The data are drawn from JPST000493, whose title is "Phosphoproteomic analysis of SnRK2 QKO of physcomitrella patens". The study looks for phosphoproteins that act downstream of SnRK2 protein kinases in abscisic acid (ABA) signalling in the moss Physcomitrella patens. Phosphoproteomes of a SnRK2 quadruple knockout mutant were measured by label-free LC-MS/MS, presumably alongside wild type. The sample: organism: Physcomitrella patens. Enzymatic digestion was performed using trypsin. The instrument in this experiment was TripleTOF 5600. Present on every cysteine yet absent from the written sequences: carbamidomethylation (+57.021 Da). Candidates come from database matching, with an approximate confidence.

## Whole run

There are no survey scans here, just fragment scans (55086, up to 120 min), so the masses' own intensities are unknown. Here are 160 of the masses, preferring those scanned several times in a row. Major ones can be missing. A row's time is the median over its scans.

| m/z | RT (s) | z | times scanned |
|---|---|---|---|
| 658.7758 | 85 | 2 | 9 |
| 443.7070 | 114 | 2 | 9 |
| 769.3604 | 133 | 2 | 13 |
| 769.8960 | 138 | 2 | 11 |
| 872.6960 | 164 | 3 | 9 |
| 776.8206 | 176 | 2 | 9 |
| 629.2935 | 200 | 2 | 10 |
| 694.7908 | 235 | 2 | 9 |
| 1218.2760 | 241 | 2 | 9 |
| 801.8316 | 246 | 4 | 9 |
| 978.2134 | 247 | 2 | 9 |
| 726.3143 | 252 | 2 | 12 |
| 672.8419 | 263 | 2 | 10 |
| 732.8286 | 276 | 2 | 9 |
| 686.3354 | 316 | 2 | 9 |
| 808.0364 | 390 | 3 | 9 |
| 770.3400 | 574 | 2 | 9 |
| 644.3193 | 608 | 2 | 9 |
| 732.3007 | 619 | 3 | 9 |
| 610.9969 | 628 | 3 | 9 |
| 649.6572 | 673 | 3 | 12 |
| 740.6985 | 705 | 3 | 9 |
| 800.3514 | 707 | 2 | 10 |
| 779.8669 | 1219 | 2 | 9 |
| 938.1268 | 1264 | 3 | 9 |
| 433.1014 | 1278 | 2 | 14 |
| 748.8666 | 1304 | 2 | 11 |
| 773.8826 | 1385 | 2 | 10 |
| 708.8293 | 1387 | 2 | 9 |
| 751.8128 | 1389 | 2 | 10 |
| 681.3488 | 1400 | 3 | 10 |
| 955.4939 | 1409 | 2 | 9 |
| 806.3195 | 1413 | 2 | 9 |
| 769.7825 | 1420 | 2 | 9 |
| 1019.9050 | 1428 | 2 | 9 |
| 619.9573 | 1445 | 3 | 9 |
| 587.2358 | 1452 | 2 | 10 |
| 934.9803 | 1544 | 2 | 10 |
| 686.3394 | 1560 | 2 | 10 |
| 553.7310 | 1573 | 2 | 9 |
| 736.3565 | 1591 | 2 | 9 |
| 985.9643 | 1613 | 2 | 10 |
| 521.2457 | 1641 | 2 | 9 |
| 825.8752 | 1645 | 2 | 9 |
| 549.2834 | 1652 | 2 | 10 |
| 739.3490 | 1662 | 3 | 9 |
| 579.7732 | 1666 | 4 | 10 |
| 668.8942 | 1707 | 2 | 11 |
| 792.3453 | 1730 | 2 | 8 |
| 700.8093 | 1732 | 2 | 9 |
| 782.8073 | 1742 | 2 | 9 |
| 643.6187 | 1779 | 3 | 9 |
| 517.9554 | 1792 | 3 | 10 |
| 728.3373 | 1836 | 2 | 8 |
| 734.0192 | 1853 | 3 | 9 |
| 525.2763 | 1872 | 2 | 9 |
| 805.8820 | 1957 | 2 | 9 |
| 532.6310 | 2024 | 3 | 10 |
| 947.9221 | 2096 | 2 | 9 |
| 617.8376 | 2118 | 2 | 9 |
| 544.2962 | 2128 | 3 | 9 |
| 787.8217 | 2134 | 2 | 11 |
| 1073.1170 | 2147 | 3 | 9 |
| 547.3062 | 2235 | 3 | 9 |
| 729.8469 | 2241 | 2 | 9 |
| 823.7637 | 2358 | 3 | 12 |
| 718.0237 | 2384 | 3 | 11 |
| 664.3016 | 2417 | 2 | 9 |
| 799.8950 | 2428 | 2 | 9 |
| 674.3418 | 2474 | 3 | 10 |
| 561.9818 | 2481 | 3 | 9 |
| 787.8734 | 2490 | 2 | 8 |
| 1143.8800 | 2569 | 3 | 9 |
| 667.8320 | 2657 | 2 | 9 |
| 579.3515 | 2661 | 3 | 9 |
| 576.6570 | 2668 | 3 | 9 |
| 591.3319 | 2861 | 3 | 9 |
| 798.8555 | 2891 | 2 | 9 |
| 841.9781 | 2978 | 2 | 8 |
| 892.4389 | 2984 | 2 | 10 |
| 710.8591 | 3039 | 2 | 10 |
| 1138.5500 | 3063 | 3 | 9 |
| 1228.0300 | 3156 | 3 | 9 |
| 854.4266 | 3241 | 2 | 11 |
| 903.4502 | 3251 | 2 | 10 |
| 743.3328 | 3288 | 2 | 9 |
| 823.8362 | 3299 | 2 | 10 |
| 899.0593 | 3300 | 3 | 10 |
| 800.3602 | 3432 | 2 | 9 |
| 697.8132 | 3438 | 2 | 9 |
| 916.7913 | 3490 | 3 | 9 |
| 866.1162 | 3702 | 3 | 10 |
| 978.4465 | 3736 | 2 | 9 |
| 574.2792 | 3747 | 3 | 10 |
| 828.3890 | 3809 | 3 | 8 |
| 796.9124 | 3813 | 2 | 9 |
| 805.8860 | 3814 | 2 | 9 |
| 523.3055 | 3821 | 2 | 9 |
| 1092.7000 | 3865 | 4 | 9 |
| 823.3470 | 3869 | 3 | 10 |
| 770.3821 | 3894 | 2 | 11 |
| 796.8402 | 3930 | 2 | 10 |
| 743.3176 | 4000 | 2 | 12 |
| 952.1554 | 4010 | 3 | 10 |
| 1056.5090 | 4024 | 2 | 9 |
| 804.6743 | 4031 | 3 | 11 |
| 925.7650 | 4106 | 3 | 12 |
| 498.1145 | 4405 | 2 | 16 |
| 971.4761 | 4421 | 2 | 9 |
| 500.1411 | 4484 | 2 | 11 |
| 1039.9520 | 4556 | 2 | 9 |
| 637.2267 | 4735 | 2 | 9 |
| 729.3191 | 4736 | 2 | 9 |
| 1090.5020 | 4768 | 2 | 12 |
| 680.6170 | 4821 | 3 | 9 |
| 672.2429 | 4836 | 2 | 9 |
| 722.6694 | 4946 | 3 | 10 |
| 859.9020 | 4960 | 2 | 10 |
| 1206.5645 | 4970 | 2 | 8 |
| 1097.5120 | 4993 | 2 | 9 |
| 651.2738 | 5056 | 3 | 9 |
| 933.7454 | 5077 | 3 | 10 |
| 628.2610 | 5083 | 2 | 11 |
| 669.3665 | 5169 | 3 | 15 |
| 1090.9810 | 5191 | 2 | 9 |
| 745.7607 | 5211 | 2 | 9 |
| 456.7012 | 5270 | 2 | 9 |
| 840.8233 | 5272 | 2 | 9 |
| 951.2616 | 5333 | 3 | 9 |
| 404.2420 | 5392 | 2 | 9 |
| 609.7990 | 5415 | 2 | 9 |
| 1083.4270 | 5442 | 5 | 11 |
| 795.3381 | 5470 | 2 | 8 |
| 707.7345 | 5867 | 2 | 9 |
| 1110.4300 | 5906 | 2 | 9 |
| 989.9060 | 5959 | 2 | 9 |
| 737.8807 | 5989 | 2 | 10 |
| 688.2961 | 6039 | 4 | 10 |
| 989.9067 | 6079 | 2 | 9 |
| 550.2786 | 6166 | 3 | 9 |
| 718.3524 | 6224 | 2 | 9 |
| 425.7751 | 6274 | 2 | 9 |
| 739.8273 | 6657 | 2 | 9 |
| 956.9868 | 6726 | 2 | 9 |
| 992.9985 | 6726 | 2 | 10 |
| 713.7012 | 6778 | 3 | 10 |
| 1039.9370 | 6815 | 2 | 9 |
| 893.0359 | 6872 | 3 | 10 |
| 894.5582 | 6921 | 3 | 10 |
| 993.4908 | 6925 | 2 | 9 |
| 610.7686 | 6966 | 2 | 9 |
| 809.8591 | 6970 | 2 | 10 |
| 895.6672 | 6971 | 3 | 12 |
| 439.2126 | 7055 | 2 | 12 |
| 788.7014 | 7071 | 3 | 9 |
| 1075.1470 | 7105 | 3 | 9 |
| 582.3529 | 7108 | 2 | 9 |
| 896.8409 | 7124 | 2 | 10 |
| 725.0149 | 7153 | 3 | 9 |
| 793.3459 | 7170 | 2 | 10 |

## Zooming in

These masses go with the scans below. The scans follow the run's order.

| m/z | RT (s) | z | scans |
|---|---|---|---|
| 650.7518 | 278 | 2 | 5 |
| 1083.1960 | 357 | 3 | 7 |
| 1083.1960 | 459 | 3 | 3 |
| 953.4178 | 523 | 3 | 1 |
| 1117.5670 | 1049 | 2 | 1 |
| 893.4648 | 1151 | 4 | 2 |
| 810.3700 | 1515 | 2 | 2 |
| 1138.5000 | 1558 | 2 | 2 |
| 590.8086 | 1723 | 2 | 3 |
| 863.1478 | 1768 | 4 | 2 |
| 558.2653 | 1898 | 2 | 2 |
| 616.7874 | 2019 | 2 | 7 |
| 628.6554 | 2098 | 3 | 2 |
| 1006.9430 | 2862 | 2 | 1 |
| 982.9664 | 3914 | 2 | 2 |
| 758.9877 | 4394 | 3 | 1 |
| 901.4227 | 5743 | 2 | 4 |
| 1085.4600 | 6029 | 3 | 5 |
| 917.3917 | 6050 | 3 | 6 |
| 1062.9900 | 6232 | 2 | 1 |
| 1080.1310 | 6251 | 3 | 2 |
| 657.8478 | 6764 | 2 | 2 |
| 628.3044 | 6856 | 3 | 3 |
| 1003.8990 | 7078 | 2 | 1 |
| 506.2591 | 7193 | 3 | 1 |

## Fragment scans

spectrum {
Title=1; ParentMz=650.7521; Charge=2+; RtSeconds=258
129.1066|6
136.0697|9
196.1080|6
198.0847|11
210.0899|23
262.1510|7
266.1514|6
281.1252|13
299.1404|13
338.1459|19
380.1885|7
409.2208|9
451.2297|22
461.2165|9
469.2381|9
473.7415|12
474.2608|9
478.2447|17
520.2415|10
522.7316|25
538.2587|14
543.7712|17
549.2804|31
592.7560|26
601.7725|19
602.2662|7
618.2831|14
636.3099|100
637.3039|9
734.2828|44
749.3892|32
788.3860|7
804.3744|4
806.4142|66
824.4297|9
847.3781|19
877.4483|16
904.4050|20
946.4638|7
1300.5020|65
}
Peptide candidates: {"GTS(ph)AGLSAS(ph)FSR": 0.70, "GT(ph)SAGLSAS(ph)FSR": 0.25}
Peak identities, taking the likeliest candidate: 262.15 = y2, 299.14 = b4-H3PO4, 409.22 = y3, 469.24 = b6-H3PO4, 478.24 = y4-H3PO4, 522.73 = y10-H3PO4^2+, 549.28 = y5-H3PO4, 601.77 = precursor-H3PO4^2+, 636.31 = y6-H3PO4, 734.28 = y6, 749.39 = y7-H3PO4, 806.41 = y8-H3PO4, 847.38 = y7, 877.45 = y9-H3PO4, 904.41 = y8, 1300.50 = precursor

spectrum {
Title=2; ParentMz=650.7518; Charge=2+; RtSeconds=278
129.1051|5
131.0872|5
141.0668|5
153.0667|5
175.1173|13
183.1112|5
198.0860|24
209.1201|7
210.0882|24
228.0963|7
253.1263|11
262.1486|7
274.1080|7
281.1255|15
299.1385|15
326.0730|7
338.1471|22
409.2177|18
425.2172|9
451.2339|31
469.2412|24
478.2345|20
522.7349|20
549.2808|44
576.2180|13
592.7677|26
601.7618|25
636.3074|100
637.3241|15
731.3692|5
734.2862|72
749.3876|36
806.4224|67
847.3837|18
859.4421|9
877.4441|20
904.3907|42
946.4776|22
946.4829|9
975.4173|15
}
Peptide candidates: {"GT(ph)SAGLSAS(ph)FSR": 0.80, "GTS(ph)AGLSAS(ph)FSR": 0.15}
Peak identities, taking the likeliest candidate: 141.07 = b2-H3PO4, 175.12 = y1, 228.10 = b3-H3PO4, 262.15 = y2, 299.14 = b4-H3PO4, 326.07 = b3, 409.22 = y3, 469.24 = b6-H3PO4, 478.23 = y4-H3PO4, 522.73 = y10-H2O^2+, 549.28 = y5-H3PO4, 576.22 = y4, 601.76 = precursor-H3PO4^2+, 636.31 = y6-H3PO4, 734.29 = y6, 749.39 = y7-H3PO4, 806.42 = y8-H3PO4, 847.38 = y7, 877.44 = y9-H3PO4, 904.39 = y8, 975.42 = y9

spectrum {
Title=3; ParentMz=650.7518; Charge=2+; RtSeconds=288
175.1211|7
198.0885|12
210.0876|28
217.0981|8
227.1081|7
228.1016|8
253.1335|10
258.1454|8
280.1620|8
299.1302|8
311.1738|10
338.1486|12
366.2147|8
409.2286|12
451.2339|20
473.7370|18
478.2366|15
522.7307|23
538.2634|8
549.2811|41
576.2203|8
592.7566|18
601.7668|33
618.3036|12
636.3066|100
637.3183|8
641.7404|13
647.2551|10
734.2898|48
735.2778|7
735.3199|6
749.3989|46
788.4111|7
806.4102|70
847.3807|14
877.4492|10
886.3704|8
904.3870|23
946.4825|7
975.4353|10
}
Peptide candidates: {"GTS(ph)AGLSAS(ph)FSR": 0.40, "GTS(ph)AGLSASFS(ph)R": 0.30, "GT(ph)SAGLSAS(ph)FSR": 0.15, "GT(ph)SAGLSASFS(ph)R": 0.10}
Peak identities, taking the likeliest candidate: 175.12 = y1, 228.10 = b3-H3PO4, 258.15 = int(GLS), 299.13 = b4-H3PO4, 478.24 = y4-H3PO4, 522.73 = y10-H3PO4^2+, 549.28 = y5-H3PO4, 576.22 = y4, 601.77 = precursor-H3PO4^2+, 636.31 = y6-H3PO4, 641.74 = precursor-H2O^2+, 647.26 = y5, 734.29 = y6, 749.40 = y7-H3PO4, 806.41 = y8-H3PO4, 847.38 = y7, 877.45 = y9-H3PO4, 886.37 = y8-H2O, 904.39 = y8, 975.44 = y9

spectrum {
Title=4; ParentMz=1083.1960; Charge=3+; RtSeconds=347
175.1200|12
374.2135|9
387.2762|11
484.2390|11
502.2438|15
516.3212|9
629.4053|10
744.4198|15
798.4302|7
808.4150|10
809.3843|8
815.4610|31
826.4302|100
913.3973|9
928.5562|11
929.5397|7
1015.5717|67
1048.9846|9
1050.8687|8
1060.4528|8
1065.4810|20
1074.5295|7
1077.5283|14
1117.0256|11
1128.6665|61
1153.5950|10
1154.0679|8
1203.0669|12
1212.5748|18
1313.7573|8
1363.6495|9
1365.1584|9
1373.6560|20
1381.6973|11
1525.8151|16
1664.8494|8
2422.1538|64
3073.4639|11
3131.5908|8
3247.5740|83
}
Peptide candidates: {"VVSSEPNLPTQTQSSS(ph)PDGQLSIADLELVR": 0.65, "VVSSEPNLPTQTQSS(ph)SPDGQLSIADLELVR": 0.10, "VVSSEPNLPTQTQS(ph)SSPDGQLSIADLELVR": 0.10}
Peak identities, taking the likeliest candidate: 175.12 = y1, 387.28 = y3, 484.24 = b5-H2O, 502.24 = b5, 516.32 = y4, 629.41 = y5, 744.42 = y6, 798.43 = y7-NH3, 808.42 = b8-H2O, 815.46 = y7, 826.43 = b8, 928.56 = y8, 1015.57 = y9, 1077.53 = precursor-NH3^3+, 1128.67 = y10, 1154.07 = y21-H2O^2+, 1203.07 = y22-NH3^2+, 1313.76 = y12, 1365.16 = y25-NH3^2+, 1373.66 = y25^2+, 1381.70 = b13, 1525.82 = y14, 2422.15 = y22, 3073.46 = b29, 3247.57 = precursor

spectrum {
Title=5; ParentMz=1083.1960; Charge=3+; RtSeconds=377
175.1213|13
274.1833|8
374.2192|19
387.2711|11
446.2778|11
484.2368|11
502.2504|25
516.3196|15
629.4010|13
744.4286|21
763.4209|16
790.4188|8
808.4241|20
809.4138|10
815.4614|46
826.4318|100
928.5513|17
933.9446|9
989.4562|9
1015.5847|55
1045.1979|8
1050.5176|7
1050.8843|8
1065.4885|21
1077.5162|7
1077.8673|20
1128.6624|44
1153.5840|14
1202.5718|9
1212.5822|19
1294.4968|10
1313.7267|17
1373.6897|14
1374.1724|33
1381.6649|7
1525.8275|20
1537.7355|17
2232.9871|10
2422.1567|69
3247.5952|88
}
Peptide candidates: {"VVSSEPNLPTQTQSSS(ph)PDGQLSIADLELVR": 0.55, "VVSSEPNLPTQTQS(ph)SSPDGQLSIADLELVR": 0.20, "VVSSEPNLPTQTQSS(ph)SPDGQLSIADLELVR": 0.20}
Peak identities, taking the likeliest candidate: 175.12 = y1, 274.18 = y2, 387.27 = y3, 484.24 = b5-H2O, 502.25 = b5, 516.32 = y4, 629.40 = y5, 744.43 = y6, 763.42 = y14^2+, 808.42 = b8-H2O, 809.41 = b8-NH3, 815.46 = y7, 826.43 = b8, 928.55 = y8, 933.94 = y17^2+, 989.46 = y18-NH3^2+, 1015.58 = y9, 1050.52 = precursor-H3PO4^3+, 1077.52 = precursor-NH3^3+, 1128.66 = y10, 1202.57 = y22-H2O^2+, 1313.73 = y12, 1373.69 = y25^2+, 1525.83 = y14, 1537.74 = b15-H2O, 2232.99 = b21, 2422.16 = y22, 3247.60 = precursor

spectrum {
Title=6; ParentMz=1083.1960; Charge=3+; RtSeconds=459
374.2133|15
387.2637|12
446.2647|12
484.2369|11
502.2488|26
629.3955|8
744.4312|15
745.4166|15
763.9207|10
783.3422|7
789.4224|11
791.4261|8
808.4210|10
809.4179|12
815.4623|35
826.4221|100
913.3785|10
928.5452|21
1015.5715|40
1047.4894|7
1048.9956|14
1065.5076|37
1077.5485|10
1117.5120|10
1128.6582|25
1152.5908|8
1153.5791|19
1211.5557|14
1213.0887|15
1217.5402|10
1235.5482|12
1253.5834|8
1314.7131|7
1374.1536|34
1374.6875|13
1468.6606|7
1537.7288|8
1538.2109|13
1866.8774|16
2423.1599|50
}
Peptide candidates: {"VVSSEPNLPTQTQSSS(ph)PDGQLSIADLELVR": 0.65, "VVSSEPNLPTQTQSS(ph)SPDGQLSIADLELVR": 0.20, "VVSSEPNLPTQTQS(ph)SSPDGQLSIADLELVR": 0.05}
Peak identities, taking the likeliest candidate: 387.26 = y3, 484.24 = b5-H2O, 502.25 = b5, 629.40 = y5, 744.43 = y6, 808.42 = b8-H2O, 809.42 = b8-NH3, 815.46 = y7, 826.42 = b8, 928.55 = y8, 1015.57 = y9, 1128.66 = y10, 1152.59 = b11, 1211.56 = y22^2+, 1537.73 = b15-H2O, 1866.88 = y17

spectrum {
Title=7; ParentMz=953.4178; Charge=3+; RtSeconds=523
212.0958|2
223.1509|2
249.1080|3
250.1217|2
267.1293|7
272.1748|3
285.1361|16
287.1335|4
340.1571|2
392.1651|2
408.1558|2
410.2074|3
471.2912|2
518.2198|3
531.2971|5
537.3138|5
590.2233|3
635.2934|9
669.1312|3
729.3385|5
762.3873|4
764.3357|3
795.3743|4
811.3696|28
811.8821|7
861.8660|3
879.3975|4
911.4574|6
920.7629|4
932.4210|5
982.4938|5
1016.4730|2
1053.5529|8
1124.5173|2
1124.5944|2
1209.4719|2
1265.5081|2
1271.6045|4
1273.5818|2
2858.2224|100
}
Peptide candidates: {"S(ph)KLDSESPDEAANYM(ox)AAAGSVHPSTAR": 0.40, "SKLDSES(ph)PDEAANYM(ox)AAAGSVHPSTAR": 0.25, "SKLDS(ph)ESPDEAANYM(ox)AAAGSVHPSTAR": 0.25}
Peak identities, taking the likeliest candidate: 392.17 = b3-NH3, 531.30 = y5, 729.34 = b7-H3PO4, 911.46 = y9, 920.76 = precursor-H3PO4^3+, 982.49 = y10, 1016.47 = y20^2+, 1053.55 = y11, 1124.52 = y22^2+, 1124.59 = y12, 1271.60 = y13, 1273.58 = y25-NH3^2+

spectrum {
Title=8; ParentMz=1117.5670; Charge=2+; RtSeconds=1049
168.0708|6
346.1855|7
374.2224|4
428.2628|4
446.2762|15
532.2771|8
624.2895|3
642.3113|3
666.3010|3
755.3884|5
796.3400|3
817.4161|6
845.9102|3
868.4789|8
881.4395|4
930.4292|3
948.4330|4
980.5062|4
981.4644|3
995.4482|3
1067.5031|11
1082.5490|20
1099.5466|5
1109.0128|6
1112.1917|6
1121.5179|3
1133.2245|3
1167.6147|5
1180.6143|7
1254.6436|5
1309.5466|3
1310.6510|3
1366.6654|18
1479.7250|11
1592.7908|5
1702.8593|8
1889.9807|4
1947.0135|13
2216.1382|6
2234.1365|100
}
Peptide candidates: {"DATPGSLLLGEISYGEVSVGNR": 0.90}
Peak identities: 346.19 = y3, 532.28 = y5, 624.29 = b7-H2O, 642.31 = b7, 755.39 = b8, 817.42 = y8, 868.48 = b9, 1067.50 = y10, 1167.61 = b12, 1180.61 = y11, 1254.64 = b13, 1366.67 = y13, 1479.73 = y14, 1702.86 = b17, 1947.01 = y19, 2234.14 = precursor

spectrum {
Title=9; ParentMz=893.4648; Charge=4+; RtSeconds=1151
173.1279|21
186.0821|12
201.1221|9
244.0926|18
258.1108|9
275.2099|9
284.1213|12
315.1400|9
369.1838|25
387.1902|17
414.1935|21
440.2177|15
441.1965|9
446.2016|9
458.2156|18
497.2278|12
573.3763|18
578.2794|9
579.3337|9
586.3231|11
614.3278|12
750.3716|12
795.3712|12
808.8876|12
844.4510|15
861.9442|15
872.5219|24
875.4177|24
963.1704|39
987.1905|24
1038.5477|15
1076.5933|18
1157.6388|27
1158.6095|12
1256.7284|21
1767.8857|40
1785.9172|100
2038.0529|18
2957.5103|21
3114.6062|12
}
Peptide candidates: {"SLADAGVATEEVNYINAHATSTVVGDLAEVNAIKK": 0.90}
Peak identities: 173.13 = a2, 201.12 = b2, 244.09 = int(DAG), 258.11 = int(ADA), 275.21 = y2, 369.18 = b4-H2O, 387.19 = b4, 440.22 = b5-H2O, 458.22 = b5, 497.23 = b6-H2O, 573.38 = y5, 579.33 = y11^2+, 872.52 = y8, 1038.55 = y30^3+, 1157.64 = y11, 1256.73 = y12, 1785.92 = precursor^2+, 2038.05 = y20, 2957.51 = y28

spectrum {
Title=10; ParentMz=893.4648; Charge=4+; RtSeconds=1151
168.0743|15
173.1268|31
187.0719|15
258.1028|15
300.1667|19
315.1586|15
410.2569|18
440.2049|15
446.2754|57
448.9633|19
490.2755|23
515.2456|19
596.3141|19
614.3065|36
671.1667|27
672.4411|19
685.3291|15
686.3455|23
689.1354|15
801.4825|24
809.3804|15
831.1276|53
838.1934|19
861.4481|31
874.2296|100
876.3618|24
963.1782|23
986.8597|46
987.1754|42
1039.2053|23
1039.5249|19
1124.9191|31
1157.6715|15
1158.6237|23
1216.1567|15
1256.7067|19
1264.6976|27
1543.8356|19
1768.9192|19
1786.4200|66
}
Peptide candidates: {"SLADAGVATEEVNYINAHATSTVVGDLAEVNAIKK": 0.60, "other": 0.40}
Peak identities: 173.13 = a2, 515.25 = b6, 596.31 = b7-H2O, 614.31 = b7, 672.44 = y6, 801.48 = y7, 1157.67 = y11, 1256.71 = y12

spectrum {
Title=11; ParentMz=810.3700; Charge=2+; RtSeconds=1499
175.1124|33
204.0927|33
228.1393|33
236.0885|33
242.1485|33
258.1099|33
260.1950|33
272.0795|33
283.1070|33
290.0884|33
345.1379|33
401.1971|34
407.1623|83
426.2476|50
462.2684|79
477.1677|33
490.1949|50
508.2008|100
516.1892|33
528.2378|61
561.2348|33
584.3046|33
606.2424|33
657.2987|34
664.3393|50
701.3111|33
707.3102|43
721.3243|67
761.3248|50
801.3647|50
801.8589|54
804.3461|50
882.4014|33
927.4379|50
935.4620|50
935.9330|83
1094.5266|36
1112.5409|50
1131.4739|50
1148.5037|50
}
Peptide candidates: {"GQNTAGQEINVTCEV": 0.90}
Peak identities: 283.11 = b3-NH3, 407.16 = y3, 490.19 = y4-H2O, 657.30 = b7, 721.32 = y6, 801.36 = precursor-H2O^2+, 801.86 = precursor-NH3^2+, 882.40 = b9-NH3, 1094.53 = b11-H2O, 1112.54 = b11

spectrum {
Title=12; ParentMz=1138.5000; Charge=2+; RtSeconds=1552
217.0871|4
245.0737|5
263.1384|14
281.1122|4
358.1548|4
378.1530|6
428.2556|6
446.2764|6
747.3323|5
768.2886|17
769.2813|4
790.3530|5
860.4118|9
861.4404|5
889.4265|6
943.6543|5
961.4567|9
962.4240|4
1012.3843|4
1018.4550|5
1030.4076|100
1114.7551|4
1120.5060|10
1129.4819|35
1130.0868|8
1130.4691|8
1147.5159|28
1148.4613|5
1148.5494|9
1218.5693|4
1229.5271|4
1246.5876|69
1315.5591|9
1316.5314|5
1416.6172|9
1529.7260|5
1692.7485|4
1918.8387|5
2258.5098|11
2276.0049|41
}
Peptide candidates: {"DEIPEYLTGEVPGDYGYDPF": 0.99}
Peak identities: 245.07 = b2, 263.14 = y2, 358.15 = b3, 747.33 = b6, 860.41 = b7, 961.46 = b8, 1018.46 = b9, 1030.41 = y9, 1129.48 = y10, 1147.52 = b10, 1246.59 = b11, 1315.56 = y12, 1416.62 = y13, 1692.75 = y15, 1918.84 = y17, 2276.00 = precursor

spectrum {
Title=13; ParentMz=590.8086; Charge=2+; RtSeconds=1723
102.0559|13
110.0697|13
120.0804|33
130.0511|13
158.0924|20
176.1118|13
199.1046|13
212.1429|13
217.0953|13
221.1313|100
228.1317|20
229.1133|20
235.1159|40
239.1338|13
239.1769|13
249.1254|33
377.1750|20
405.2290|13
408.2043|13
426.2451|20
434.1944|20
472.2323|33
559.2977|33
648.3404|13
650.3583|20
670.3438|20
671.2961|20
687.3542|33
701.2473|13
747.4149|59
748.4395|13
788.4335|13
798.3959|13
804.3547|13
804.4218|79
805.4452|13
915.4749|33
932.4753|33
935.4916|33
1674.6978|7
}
Peptide candidates: {"TFQGPPHGIQV": 0.99}
Peak identities: 110.07 = imm. H, 120.08 = imm. F, 221.13 = a2, 228.13 = y2-H2O, 235.12 = int(PH), 249.13 = b2, 377.18 = b3, 650.36 = y6, 747.41 = y7, 804.42 = y8, 915.47 = y9-NH3, 935.49 = b9

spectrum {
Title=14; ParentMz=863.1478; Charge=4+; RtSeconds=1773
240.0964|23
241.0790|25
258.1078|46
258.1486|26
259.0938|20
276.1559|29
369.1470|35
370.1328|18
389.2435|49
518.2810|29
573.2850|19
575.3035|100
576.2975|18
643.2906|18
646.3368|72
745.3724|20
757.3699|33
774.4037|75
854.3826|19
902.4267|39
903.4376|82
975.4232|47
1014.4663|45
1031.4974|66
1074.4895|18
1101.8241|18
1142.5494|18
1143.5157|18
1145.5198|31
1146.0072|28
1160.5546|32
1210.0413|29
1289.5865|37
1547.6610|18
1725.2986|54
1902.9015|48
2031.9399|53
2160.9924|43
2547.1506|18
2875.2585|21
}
Peptide candidates: {"KEDTVTADDVSGAKEEQVEEEEQEQAGEIEK": 0.99}
Peak identities: 240.10 = int(EQ-H2O), 258.11 = int(EQ), 258.15 = b2, 259.09 = int(EE), 276.16 = y2, 389.24 = y3, 518.28 = y4, 573.29 = b5, 575.30 = y5, 646.34 = y6, 745.37 = b7, 757.37 = y7-NH3, 774.40 = y7, 902.43 = b17^2+, 903.44 = y8, 975.42 = b9, 1014.47 = y9-NH3, 1031.50 = y9, 1074.49 = b10, 1101.82 = b30^3+, 1142.55 = y10-H2O, 1143.52 = b11-H2O, 1145.52 = b21^2+, 1160.55 = y10, 1210.04 = b22^2+, 1289.59 = b13, 1547.66 = y13, 1902.90 = b18, 2031.94 = b19, 2160.99 = b20, 2547.15 = b23, 2875.26 = b26

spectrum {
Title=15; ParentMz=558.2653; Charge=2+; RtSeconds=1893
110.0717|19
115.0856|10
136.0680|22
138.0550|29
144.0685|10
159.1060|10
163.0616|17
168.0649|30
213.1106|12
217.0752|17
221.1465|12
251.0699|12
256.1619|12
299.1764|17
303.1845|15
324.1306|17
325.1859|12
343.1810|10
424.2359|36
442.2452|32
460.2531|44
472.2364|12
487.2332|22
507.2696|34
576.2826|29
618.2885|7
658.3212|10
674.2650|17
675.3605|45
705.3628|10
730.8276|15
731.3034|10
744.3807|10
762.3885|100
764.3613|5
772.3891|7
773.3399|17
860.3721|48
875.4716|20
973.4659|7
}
Peptide candidates: {"AALSVS(ph)FGQR": 0.99}
Peak identities: 115.09 = a2, 303.18 = y2, 325.19 = b4-H2O, 343.18 = y3-NH3, 487.23 = y8^2+, 507.27 = y4, 674.27 = y5, 675.36 = y6-H3PO4, 762.39 = y7-H3PO4, 773.34 = y6, 860.37 = y7, 875.47 = y8-H3PO4, 973.47 = y8

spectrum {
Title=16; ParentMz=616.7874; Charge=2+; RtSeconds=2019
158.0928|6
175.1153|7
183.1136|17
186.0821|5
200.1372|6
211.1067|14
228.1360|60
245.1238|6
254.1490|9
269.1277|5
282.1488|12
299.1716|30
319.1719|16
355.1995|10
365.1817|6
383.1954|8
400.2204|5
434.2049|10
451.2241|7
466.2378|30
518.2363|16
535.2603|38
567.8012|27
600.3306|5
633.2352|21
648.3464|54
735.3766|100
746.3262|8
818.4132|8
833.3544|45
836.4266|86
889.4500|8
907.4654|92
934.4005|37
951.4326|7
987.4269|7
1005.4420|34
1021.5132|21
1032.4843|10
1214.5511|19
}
Peptide candidates: {"LNATSLS(ph)FGSR": 0.99}
Peak identities: 158.09 = y1-NH3, 200.14 = a2, 211.11 = b2-NH3, 228.14 = b2, 245.12 = y2-NH3, 282.15 = b3-NH3, 299.17 = b3, 319.17 = y3, 383.20 = b4-NH3, 400.22 = b4, 466.24 = y4, 535.26 = y5-H3PO4, 567.80 = precursor-H3PO4^2+, 600.33 = b6, 633.24 = y5, 648.35 = y6-H3PO4, 735.38 = y7-H3PO4, 746.33 = y6, 833.35 = y7, 836.43 = y8-H3PO4, 907.47 = y9-H3PO4, 934.40 = y8, 987.43 = y9-H2O, 1005.44 = y9, 1021.51 = y10-H3PO4

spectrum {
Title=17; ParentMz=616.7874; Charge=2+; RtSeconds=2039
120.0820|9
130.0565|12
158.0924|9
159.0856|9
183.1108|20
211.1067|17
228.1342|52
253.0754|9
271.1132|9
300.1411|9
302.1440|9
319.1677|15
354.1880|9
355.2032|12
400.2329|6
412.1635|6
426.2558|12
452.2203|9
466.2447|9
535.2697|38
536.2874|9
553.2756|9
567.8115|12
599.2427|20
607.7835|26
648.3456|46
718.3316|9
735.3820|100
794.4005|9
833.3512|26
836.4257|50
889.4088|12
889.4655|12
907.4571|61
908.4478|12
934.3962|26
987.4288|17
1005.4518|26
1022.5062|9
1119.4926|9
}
The same precursor as scan 16 and at about the same time. Shared peaks include scan 16's b2, y3, y4, y7, y8 and y9.
Peptide candidates: {"LNATSLS(ph)FGSR": 0.95}
Peak identities: 120.08 = imm. F, 158.09 = y1-NH3, 211.11 = b2-NH3, 228.13 = b2, 302.14 = y3-NH3, 319.17 = y3, 466.24 = y4, 535.27 = y5-H3PO4, 607.78 = precursor-H2O^2+, 648.35 = y6-H3PO4, 735.38 = y7-H3PO4, 833.35 = y7, 836.43 = y8-H3PO4, 907.46 = y9-H3PO4, 934.40 = y8, 987.43 = y9-H2O, 1005.45 = y9, 1119.49 = y10

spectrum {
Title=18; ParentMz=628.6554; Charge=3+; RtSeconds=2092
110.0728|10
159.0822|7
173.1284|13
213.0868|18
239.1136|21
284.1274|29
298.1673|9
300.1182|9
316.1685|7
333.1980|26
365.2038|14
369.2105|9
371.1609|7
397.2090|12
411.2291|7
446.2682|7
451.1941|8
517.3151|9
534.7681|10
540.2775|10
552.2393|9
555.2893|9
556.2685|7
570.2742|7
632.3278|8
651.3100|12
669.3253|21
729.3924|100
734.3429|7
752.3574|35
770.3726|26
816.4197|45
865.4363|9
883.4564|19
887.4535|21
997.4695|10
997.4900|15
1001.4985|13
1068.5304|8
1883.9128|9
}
Peptide candidates: {"TVTHTETLNASPDAIWK": 0.99}
Peak identities: 110.07 = imm. H, 173.13 = a2, 213.09 = int(PD), 239.11 = int(TH), 300.12 = int(SPD), 316.17 = y2-NH3, 333.20 = y2, 365.20 = y6^2+, 397.21 = int(PDAI), 446.27 = y3, 517.32 = y4, 534.77 = b10^2+, 540.28 = b5, 632.33 = y5, 651.31 = b6-H2O, 669.33 = b6, 729.39 = y6, 752.36 = b7-H2O, 770.37 = b7, 816.42 = y7, 865.44 = b8-H2O, 883.46 = b8, 887.45 = y8, 997.49 = b9, 1001.50 = y9, 1068.53 = b10

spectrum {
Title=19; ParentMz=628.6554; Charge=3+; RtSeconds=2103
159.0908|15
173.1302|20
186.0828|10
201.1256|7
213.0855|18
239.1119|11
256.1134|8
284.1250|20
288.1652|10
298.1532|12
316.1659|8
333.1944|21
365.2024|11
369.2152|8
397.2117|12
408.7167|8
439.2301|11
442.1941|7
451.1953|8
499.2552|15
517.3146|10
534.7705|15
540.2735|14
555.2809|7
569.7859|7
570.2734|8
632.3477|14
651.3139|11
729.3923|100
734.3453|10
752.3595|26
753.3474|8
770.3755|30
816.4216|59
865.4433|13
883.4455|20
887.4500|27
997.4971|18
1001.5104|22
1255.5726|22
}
Same precursor as scan 18 and at about the same time. Shared peaks include that scan's b10^2+, y2, y4, y6, y6^2+, y7, y8 and y9.
Peptide candidates: {"TVTHTETLNASPDAIWK": 0.99}
Peak identities: 159.09 = imm. W, 173.13 = a2, 201.13 = b2, 213.09 = int(PD), 284.13 = int(PDA), 316.17 = y2-NH3, 333.19 = y2, 365.20 = y6^2+, 397.21 = int(PDAI), 408.72 = y7^2+, 439.23 = b4, 499.26 = b9^2+, 517.31 = y4, 534.77 = b10^2+, 540.27 = b5, 632.35 = y5, 651.31 = b6-H2O, 729.39 = y6, 752.36 = b7-H2O, 770.38 = b7, 816.42 = y7, 865.44 = b8-H2O, 883.45 = b8, 887.45 = y8, 997.50 = b9, 1001.51 = y9

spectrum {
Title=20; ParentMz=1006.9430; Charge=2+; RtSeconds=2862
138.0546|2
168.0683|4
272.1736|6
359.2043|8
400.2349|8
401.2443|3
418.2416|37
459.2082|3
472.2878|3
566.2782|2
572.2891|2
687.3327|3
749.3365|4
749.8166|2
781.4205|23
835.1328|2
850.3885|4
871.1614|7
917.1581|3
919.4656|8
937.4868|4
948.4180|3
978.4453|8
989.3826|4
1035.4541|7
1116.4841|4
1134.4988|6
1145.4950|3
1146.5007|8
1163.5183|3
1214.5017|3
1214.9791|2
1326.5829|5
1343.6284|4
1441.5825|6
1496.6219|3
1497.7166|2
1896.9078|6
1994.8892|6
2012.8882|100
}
Peptide candidates: {"LSEELDYQSS(ph)PPDLSPR": 0.98}
Peak identities: 272.17 = y2, 359.20 = y3, 459.21 = b4, 472.29 = y4, 572.29 = b5, 687.33 = b6, 781.42 = y7, 850.39 = b7, 937.49 = y9-H3PO4, 948.42 = y8, 978.45 = b8, 1035.45 = y9, 1134.50 = b10-H3PO4, 1145.50 = y10-H2O, 1146.50 = y10-NH3, 1163.52 = y10, 1326.58 = y11, 1343.63 = y12-H3PO4, 1441.58 = y12, 2012.89 = precursor

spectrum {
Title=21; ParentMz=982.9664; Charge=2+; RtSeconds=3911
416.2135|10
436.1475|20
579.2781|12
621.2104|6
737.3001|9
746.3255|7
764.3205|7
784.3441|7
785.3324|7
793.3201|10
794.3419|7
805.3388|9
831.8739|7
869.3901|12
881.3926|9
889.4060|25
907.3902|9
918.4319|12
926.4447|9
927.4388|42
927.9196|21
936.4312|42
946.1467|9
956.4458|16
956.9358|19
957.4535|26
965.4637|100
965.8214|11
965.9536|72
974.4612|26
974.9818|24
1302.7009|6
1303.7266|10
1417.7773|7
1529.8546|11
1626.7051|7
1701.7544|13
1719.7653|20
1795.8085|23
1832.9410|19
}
Peptide candidates: not identified

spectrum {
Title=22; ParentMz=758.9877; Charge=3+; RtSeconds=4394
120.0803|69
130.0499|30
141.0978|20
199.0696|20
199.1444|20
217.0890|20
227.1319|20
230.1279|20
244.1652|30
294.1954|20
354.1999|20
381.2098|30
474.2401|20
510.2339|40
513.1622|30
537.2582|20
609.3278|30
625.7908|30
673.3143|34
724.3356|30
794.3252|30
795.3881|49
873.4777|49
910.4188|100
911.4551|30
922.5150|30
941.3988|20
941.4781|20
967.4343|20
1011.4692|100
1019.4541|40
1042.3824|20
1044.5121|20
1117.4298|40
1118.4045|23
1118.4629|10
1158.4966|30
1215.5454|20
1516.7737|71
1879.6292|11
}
Peptide candidates: {"SVGKDS(ph)YGADGFTDADLDSFK": 0.40, "S(ph)VGKDSYGADGFTDADLDSFK": 0.40, "SVGKDSY(ph)GADGFTDADLDSFK": 0.05}
Peak identities, taking the likeliest candidate: 120.08 = imm. F, 381.21 = y3, 510.23 = b11-H3PO4^2+, 609.33 = y5, 795.39 = y7, 910.42 = y8, 967.43 = y18-H3PO4^2+, 1011.47 = y9, 1019.45 = b11-H3PO4, 1042.38 = b10-H2O, 1117.43 = b11, 1215.55 = y11

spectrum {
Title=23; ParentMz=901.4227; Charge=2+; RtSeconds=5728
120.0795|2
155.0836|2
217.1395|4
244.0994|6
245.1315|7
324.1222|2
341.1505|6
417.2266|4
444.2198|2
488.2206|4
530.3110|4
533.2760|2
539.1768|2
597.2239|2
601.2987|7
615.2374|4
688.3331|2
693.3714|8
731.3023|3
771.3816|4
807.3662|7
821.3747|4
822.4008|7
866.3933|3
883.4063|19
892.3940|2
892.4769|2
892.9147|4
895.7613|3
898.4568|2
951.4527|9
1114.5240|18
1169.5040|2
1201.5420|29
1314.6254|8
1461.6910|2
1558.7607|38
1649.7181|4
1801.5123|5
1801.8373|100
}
Peptide candidates: {"NEPFLSYEEYIQNR": 0.99}
Peak identities: 120.08 = imm. F, 245.13 = int(PF), 324.12 = b3-NH3, 341.15 = b3, 417.23 = y3, 488.22 = b4, 530.31 = y4, 601.30 = b5, 688.33 = b6, 693.37 = y5, 771.38 = y12-NH3^2+, 822.40 = y6, 892.91 = precursor-NH3^2+, 951.45 = y7, 1114.52 = y8, 1201.54 = y9, 1314.63 = y10, 1461.69 = y11, 1558.76 = y12, 1801.84 = precursor

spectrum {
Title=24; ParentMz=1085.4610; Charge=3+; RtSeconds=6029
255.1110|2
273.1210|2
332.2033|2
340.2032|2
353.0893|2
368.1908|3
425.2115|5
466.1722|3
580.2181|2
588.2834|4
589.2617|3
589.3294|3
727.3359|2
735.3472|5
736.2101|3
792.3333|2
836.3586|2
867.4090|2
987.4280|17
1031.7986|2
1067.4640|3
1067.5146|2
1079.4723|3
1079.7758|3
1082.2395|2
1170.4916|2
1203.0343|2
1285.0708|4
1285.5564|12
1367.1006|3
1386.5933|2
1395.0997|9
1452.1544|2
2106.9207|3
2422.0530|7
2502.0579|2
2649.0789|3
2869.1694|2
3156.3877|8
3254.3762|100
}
Peptide candidates: {"S(ph)QGLGYFGGSNPFEAATM(ox)GSTHEQDEEALK": 0.60, "other": 0.40}
Peak identities: 255.11 = b3-H3PO4, 353.09 = b3, 368.19 = b4-H3PO4, 425.21 = b5-H3PO4, 466.17 = b4, 588.28 = b6-H3PO4, 589.33 = y5, 735.35 = b7-H3PO4, 1079.47 = precursor-H2O^3+, 1079.78 = precursor-NH3^3+, 1203.03 = y23-NH3^2+, 1285.07 = y24^2+, 1386.59 = y26-NH3^2+, 1395.10 = y26^2+, 2106.92 = y19, 2422.05 = y23, 2649.08 = b25-NH3, 3254.38 = precursor

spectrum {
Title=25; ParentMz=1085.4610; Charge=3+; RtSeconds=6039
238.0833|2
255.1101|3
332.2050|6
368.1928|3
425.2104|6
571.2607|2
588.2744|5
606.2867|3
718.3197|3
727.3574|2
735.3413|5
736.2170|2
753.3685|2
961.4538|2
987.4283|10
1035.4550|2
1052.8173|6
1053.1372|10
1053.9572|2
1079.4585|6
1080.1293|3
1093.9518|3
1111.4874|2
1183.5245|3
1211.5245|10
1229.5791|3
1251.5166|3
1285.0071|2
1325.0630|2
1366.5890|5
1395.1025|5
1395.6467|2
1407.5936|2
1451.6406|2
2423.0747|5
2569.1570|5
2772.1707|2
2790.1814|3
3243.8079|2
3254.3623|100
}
Peptide candidates: {"S(ph)QGLGYFGGSNPFEAATM(ox)GSTHEQDEEALK": 0.40, "SQGLGYFGGSNPFEAATM(ox)GS(ph)THEQDEEALK": 0.10, "other": 0.50}
Peak identities, taking the likeliest candidate: 255.11 = b3-H3PO4, 368.19 = b4-H3PO4, 425.21 = b5-H3PO4, 588.27 = b6-H3PO4, 735.34 = b7-H3PO4, 961.45 = y8, 1053.96 = y19^2+, 1079.46 = precursor-H2O^3+, 1211.52 = y23^2+, 1366.59 = y25^2+, 1395.10 = y26^2+, 1451.64 = y27^2+, 2772.17 = y26-NH3, 3254.36 = precursor

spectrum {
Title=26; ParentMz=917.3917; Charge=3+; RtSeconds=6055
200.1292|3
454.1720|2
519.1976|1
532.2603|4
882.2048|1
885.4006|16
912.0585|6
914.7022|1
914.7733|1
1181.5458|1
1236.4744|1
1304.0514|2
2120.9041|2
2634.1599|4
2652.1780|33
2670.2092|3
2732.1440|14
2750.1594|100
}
Peptide candidates: no confident match

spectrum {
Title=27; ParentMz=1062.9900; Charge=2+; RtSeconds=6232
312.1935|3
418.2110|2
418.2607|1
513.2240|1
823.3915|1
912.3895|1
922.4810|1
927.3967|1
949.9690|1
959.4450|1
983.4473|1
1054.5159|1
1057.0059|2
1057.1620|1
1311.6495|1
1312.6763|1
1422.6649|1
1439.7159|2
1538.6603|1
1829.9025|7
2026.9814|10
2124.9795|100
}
Peptide candidates: {"GAS(ph)PGHVQELFVYEINER": 0.90}
Peak identities: 418.21 = y3, 823.39 = y6, 922.48 = y7, 949.97 = y16-H3PO4^2+, 1311.65 = y10, 1422.66 = y11-NH3, 1439.72 = y11, 1829.90 = y15, 2124.98 = precursor

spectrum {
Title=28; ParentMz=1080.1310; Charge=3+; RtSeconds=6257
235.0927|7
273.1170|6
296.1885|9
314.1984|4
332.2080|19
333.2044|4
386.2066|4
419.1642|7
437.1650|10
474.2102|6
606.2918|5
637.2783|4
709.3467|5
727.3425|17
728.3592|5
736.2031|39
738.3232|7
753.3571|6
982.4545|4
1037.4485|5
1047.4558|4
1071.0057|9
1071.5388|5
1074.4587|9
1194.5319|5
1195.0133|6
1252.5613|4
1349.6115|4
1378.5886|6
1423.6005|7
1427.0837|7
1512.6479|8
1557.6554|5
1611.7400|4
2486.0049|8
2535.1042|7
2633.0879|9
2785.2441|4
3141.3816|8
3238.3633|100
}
Peptide candidates: {"SQGLGYFGGSNPFEAATMGS(ph)THEQDEEALK": 0.40, "SQGLGYFGGSNPFEAATMGST(ph)HEQDEEALK": 0.25, "SQGLGYFGGSNPFEAAT(ph)MGSTHEQDEEALK": 0.15, "SQGLGYFGGS(ph)NPFEAATMGSTHEQDEEALK": 0.10}
Peak identities, taking the likeliest candidate: 273.12 = b3, 386.21 = b4, 606.29 = b6, 753.36 = b7, 1047.46 = precursor-H3PO4^3+, 1074.46 = precursor-NH3^3+, 1194.53 = y23-H3PO4^2+, 1349.61 = y25-H3PO4^2+, 1423.60 = y12, 1427.08 = y26^2+, 1512.65 = b15, 1557.66 = y14-H3PO4, 2486.00 = y23, 2535.10 = y24-H3PO4, 2633.09 = y24, 3238.36 = precursor

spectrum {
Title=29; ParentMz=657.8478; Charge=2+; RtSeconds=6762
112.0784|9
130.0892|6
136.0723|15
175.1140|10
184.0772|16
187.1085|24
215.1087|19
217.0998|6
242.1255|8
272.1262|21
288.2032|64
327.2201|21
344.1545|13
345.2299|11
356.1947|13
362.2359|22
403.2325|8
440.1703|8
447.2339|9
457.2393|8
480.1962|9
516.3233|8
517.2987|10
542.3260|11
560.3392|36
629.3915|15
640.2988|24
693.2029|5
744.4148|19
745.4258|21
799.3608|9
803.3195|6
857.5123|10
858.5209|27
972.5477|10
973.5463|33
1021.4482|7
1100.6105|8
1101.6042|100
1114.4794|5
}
Peptide candidates: {"DVGADLDLLDIR": 0.99}
Peak identities: 187.11 = a2, 272.13 = b3, 288.20 = y2, 403.23 = y3, 440.17 = b5-H2O, 516.32 = y4, 629.39 = y5, 744.41 = y6, 857.51 = y7, 972.55 = y8, 1100.61 = y10

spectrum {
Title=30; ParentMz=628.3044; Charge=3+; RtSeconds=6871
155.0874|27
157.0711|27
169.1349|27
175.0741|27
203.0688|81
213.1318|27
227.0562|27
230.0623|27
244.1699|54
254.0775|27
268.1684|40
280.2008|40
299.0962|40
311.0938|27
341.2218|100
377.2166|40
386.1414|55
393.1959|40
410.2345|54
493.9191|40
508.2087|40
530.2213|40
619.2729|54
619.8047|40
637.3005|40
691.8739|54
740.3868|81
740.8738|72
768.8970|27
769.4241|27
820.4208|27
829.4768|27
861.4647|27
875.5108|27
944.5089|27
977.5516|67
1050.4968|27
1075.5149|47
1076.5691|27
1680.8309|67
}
Peptide candidates: {"DSSGGPPPLPASPSKS(ph)PPK": 0.65, "DSSGGPPPLPAS(ph)PSKSPPK": 0.20, "DSSGGPPPLPASPS(ph)KSPPK": 0.05}
Peak identities, taking the likeliest candidate: 175.07 = a2, 203.07 = b2, 244.17 = y2, 341.22 = y3, 410.23 = y4-H3PO4, 508.21 = y4, 619.27 = y5-NH3, 740.39 = y14^2+, 768.90 = y15^2+, 977.55 = y10-H3PO4, 1075.51 = y10, 1680.83 = y17

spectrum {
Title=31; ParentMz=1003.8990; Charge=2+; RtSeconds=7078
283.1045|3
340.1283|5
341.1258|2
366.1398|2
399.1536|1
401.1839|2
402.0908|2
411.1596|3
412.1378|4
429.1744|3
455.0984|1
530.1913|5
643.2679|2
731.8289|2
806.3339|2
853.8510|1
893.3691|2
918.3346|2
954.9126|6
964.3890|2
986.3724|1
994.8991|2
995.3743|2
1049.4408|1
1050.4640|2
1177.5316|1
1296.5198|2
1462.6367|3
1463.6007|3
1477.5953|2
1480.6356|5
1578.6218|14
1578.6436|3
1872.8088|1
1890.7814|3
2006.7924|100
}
Peptide candidates: {"EGNGAPGEDSEASYLKS(ph)SE": 0.45, "EGNGAPGEDSEASYLKSS(ph)E": 0.40}
Peak identities, taking the likeliest candidate: 283.10 = b3-H2O, 340.13 = b4-H2O, 399.15 = int(PGED), 402.09 = y3, 411.16 = b5-H2O, 429.17 = b5, 530.19 = y4, 643.27 = y5, 806.33 = y6, 853.85 = y16^2+, 893.37 = y7, 954.91 = precursor-H3PO4^2+, 964.39 = y8, 994.90 = precursor-H2O^2+, 995.37 = precursor-NH3^2+, 1477.60 = b15, 1480.64 = y14-H3PO4, 1578.62 = y14, 2006.79 = precursor

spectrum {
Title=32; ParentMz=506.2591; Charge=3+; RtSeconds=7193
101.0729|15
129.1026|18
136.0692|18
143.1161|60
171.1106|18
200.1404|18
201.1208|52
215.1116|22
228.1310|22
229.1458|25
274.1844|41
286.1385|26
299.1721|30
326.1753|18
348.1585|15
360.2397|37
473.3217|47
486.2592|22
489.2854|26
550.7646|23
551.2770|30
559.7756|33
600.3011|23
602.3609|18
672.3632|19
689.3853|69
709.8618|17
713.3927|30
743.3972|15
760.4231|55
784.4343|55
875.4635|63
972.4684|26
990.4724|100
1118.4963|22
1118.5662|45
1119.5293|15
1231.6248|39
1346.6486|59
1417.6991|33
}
Peptide candidates: {"VADIQDDASELRGK": 0.99}
Peak identities: 129.10 = y1-H2O, 143.12 = a2, 171.11 = b2, 286.14 = b3, 360.24 = y3, 473.32 = y4, 550.76 = y10-H2O^2+, 559.78 = y10^2+, 602.36 = y5, 672.36 = y6-NH3, 689.39 = y6, 743.40 = y7-NH3, 760.42 = y7, 875.46 = y8, 972.47 = y9-H2O, 990.47 = y9, 1231.62 = y11, 1346.65 = y12, 1417.70 = y13

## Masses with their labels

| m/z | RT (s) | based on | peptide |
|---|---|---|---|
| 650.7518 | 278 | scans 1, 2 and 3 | GT(ph)SAGLSAS(ph)FSR (site uncertain) |
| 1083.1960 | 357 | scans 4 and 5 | VVSSEPNLPTQTQSSS(ph)PDGQLSIADLELVR (site uncertain) |
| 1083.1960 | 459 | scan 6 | VVSSEPNLPTQTQSSS(ph)PDGQLSIADLELVR (site uncertain) |
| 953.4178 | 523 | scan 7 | S(ph)KLDSESPDEAANYM(ox)AAAGSVHPSTAR (site uncertain) |
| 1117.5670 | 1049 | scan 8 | DATPGSLLLGEISYGEVSVGNR |
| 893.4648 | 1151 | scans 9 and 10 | SLADAGVATEEVNYINAHATSTVVGDLAEVNAIKK |
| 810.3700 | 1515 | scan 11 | GQNTAGQEINVTCEV |
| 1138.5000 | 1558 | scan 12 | DEIPEYLTGEVPGDYGYDPF |
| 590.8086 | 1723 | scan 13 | TFQGPPHGIQV |
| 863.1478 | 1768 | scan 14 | KEDTVTADDVSGAKEEQVEEEEQEQAGEIEK |
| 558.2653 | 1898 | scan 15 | AALSVS(ph)FGQR |
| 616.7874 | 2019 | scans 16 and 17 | LNATSLS(ph)FGSR |
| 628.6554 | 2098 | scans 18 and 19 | TVTHTETLNASPDAIWK |
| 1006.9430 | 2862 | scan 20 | LSEELDYQSS(ph)PPDLSPR |
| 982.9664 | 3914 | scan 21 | unassigned |
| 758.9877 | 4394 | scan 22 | SVGKDS(ph)YGADGFTDADLDSFK (site uncertain) |
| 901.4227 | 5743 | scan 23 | NEPFLSYEEYIQNR |
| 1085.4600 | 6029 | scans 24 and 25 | S(ph)QGLGYFGGSNPFEAATM(ox)GSTHEQDEEALK (uncertain) |
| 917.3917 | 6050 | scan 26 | unassigned |
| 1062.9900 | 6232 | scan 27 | GAS(ph)PGHVQELFVYEINER |
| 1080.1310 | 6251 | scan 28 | SQGLGYFGGSNPFEAATMGS(ph)THEQDEEALK (site uncertain) |
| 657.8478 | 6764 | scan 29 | DVGADLDLLDIR |
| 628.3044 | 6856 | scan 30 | DSSGGPPPLPASPSKS(ph)PPK (site uncertain) |
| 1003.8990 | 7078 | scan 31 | EGNGAPGEDSEASYLKS(ph)SE (site uncertain) |
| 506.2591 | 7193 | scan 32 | VADIQDDASELRGK |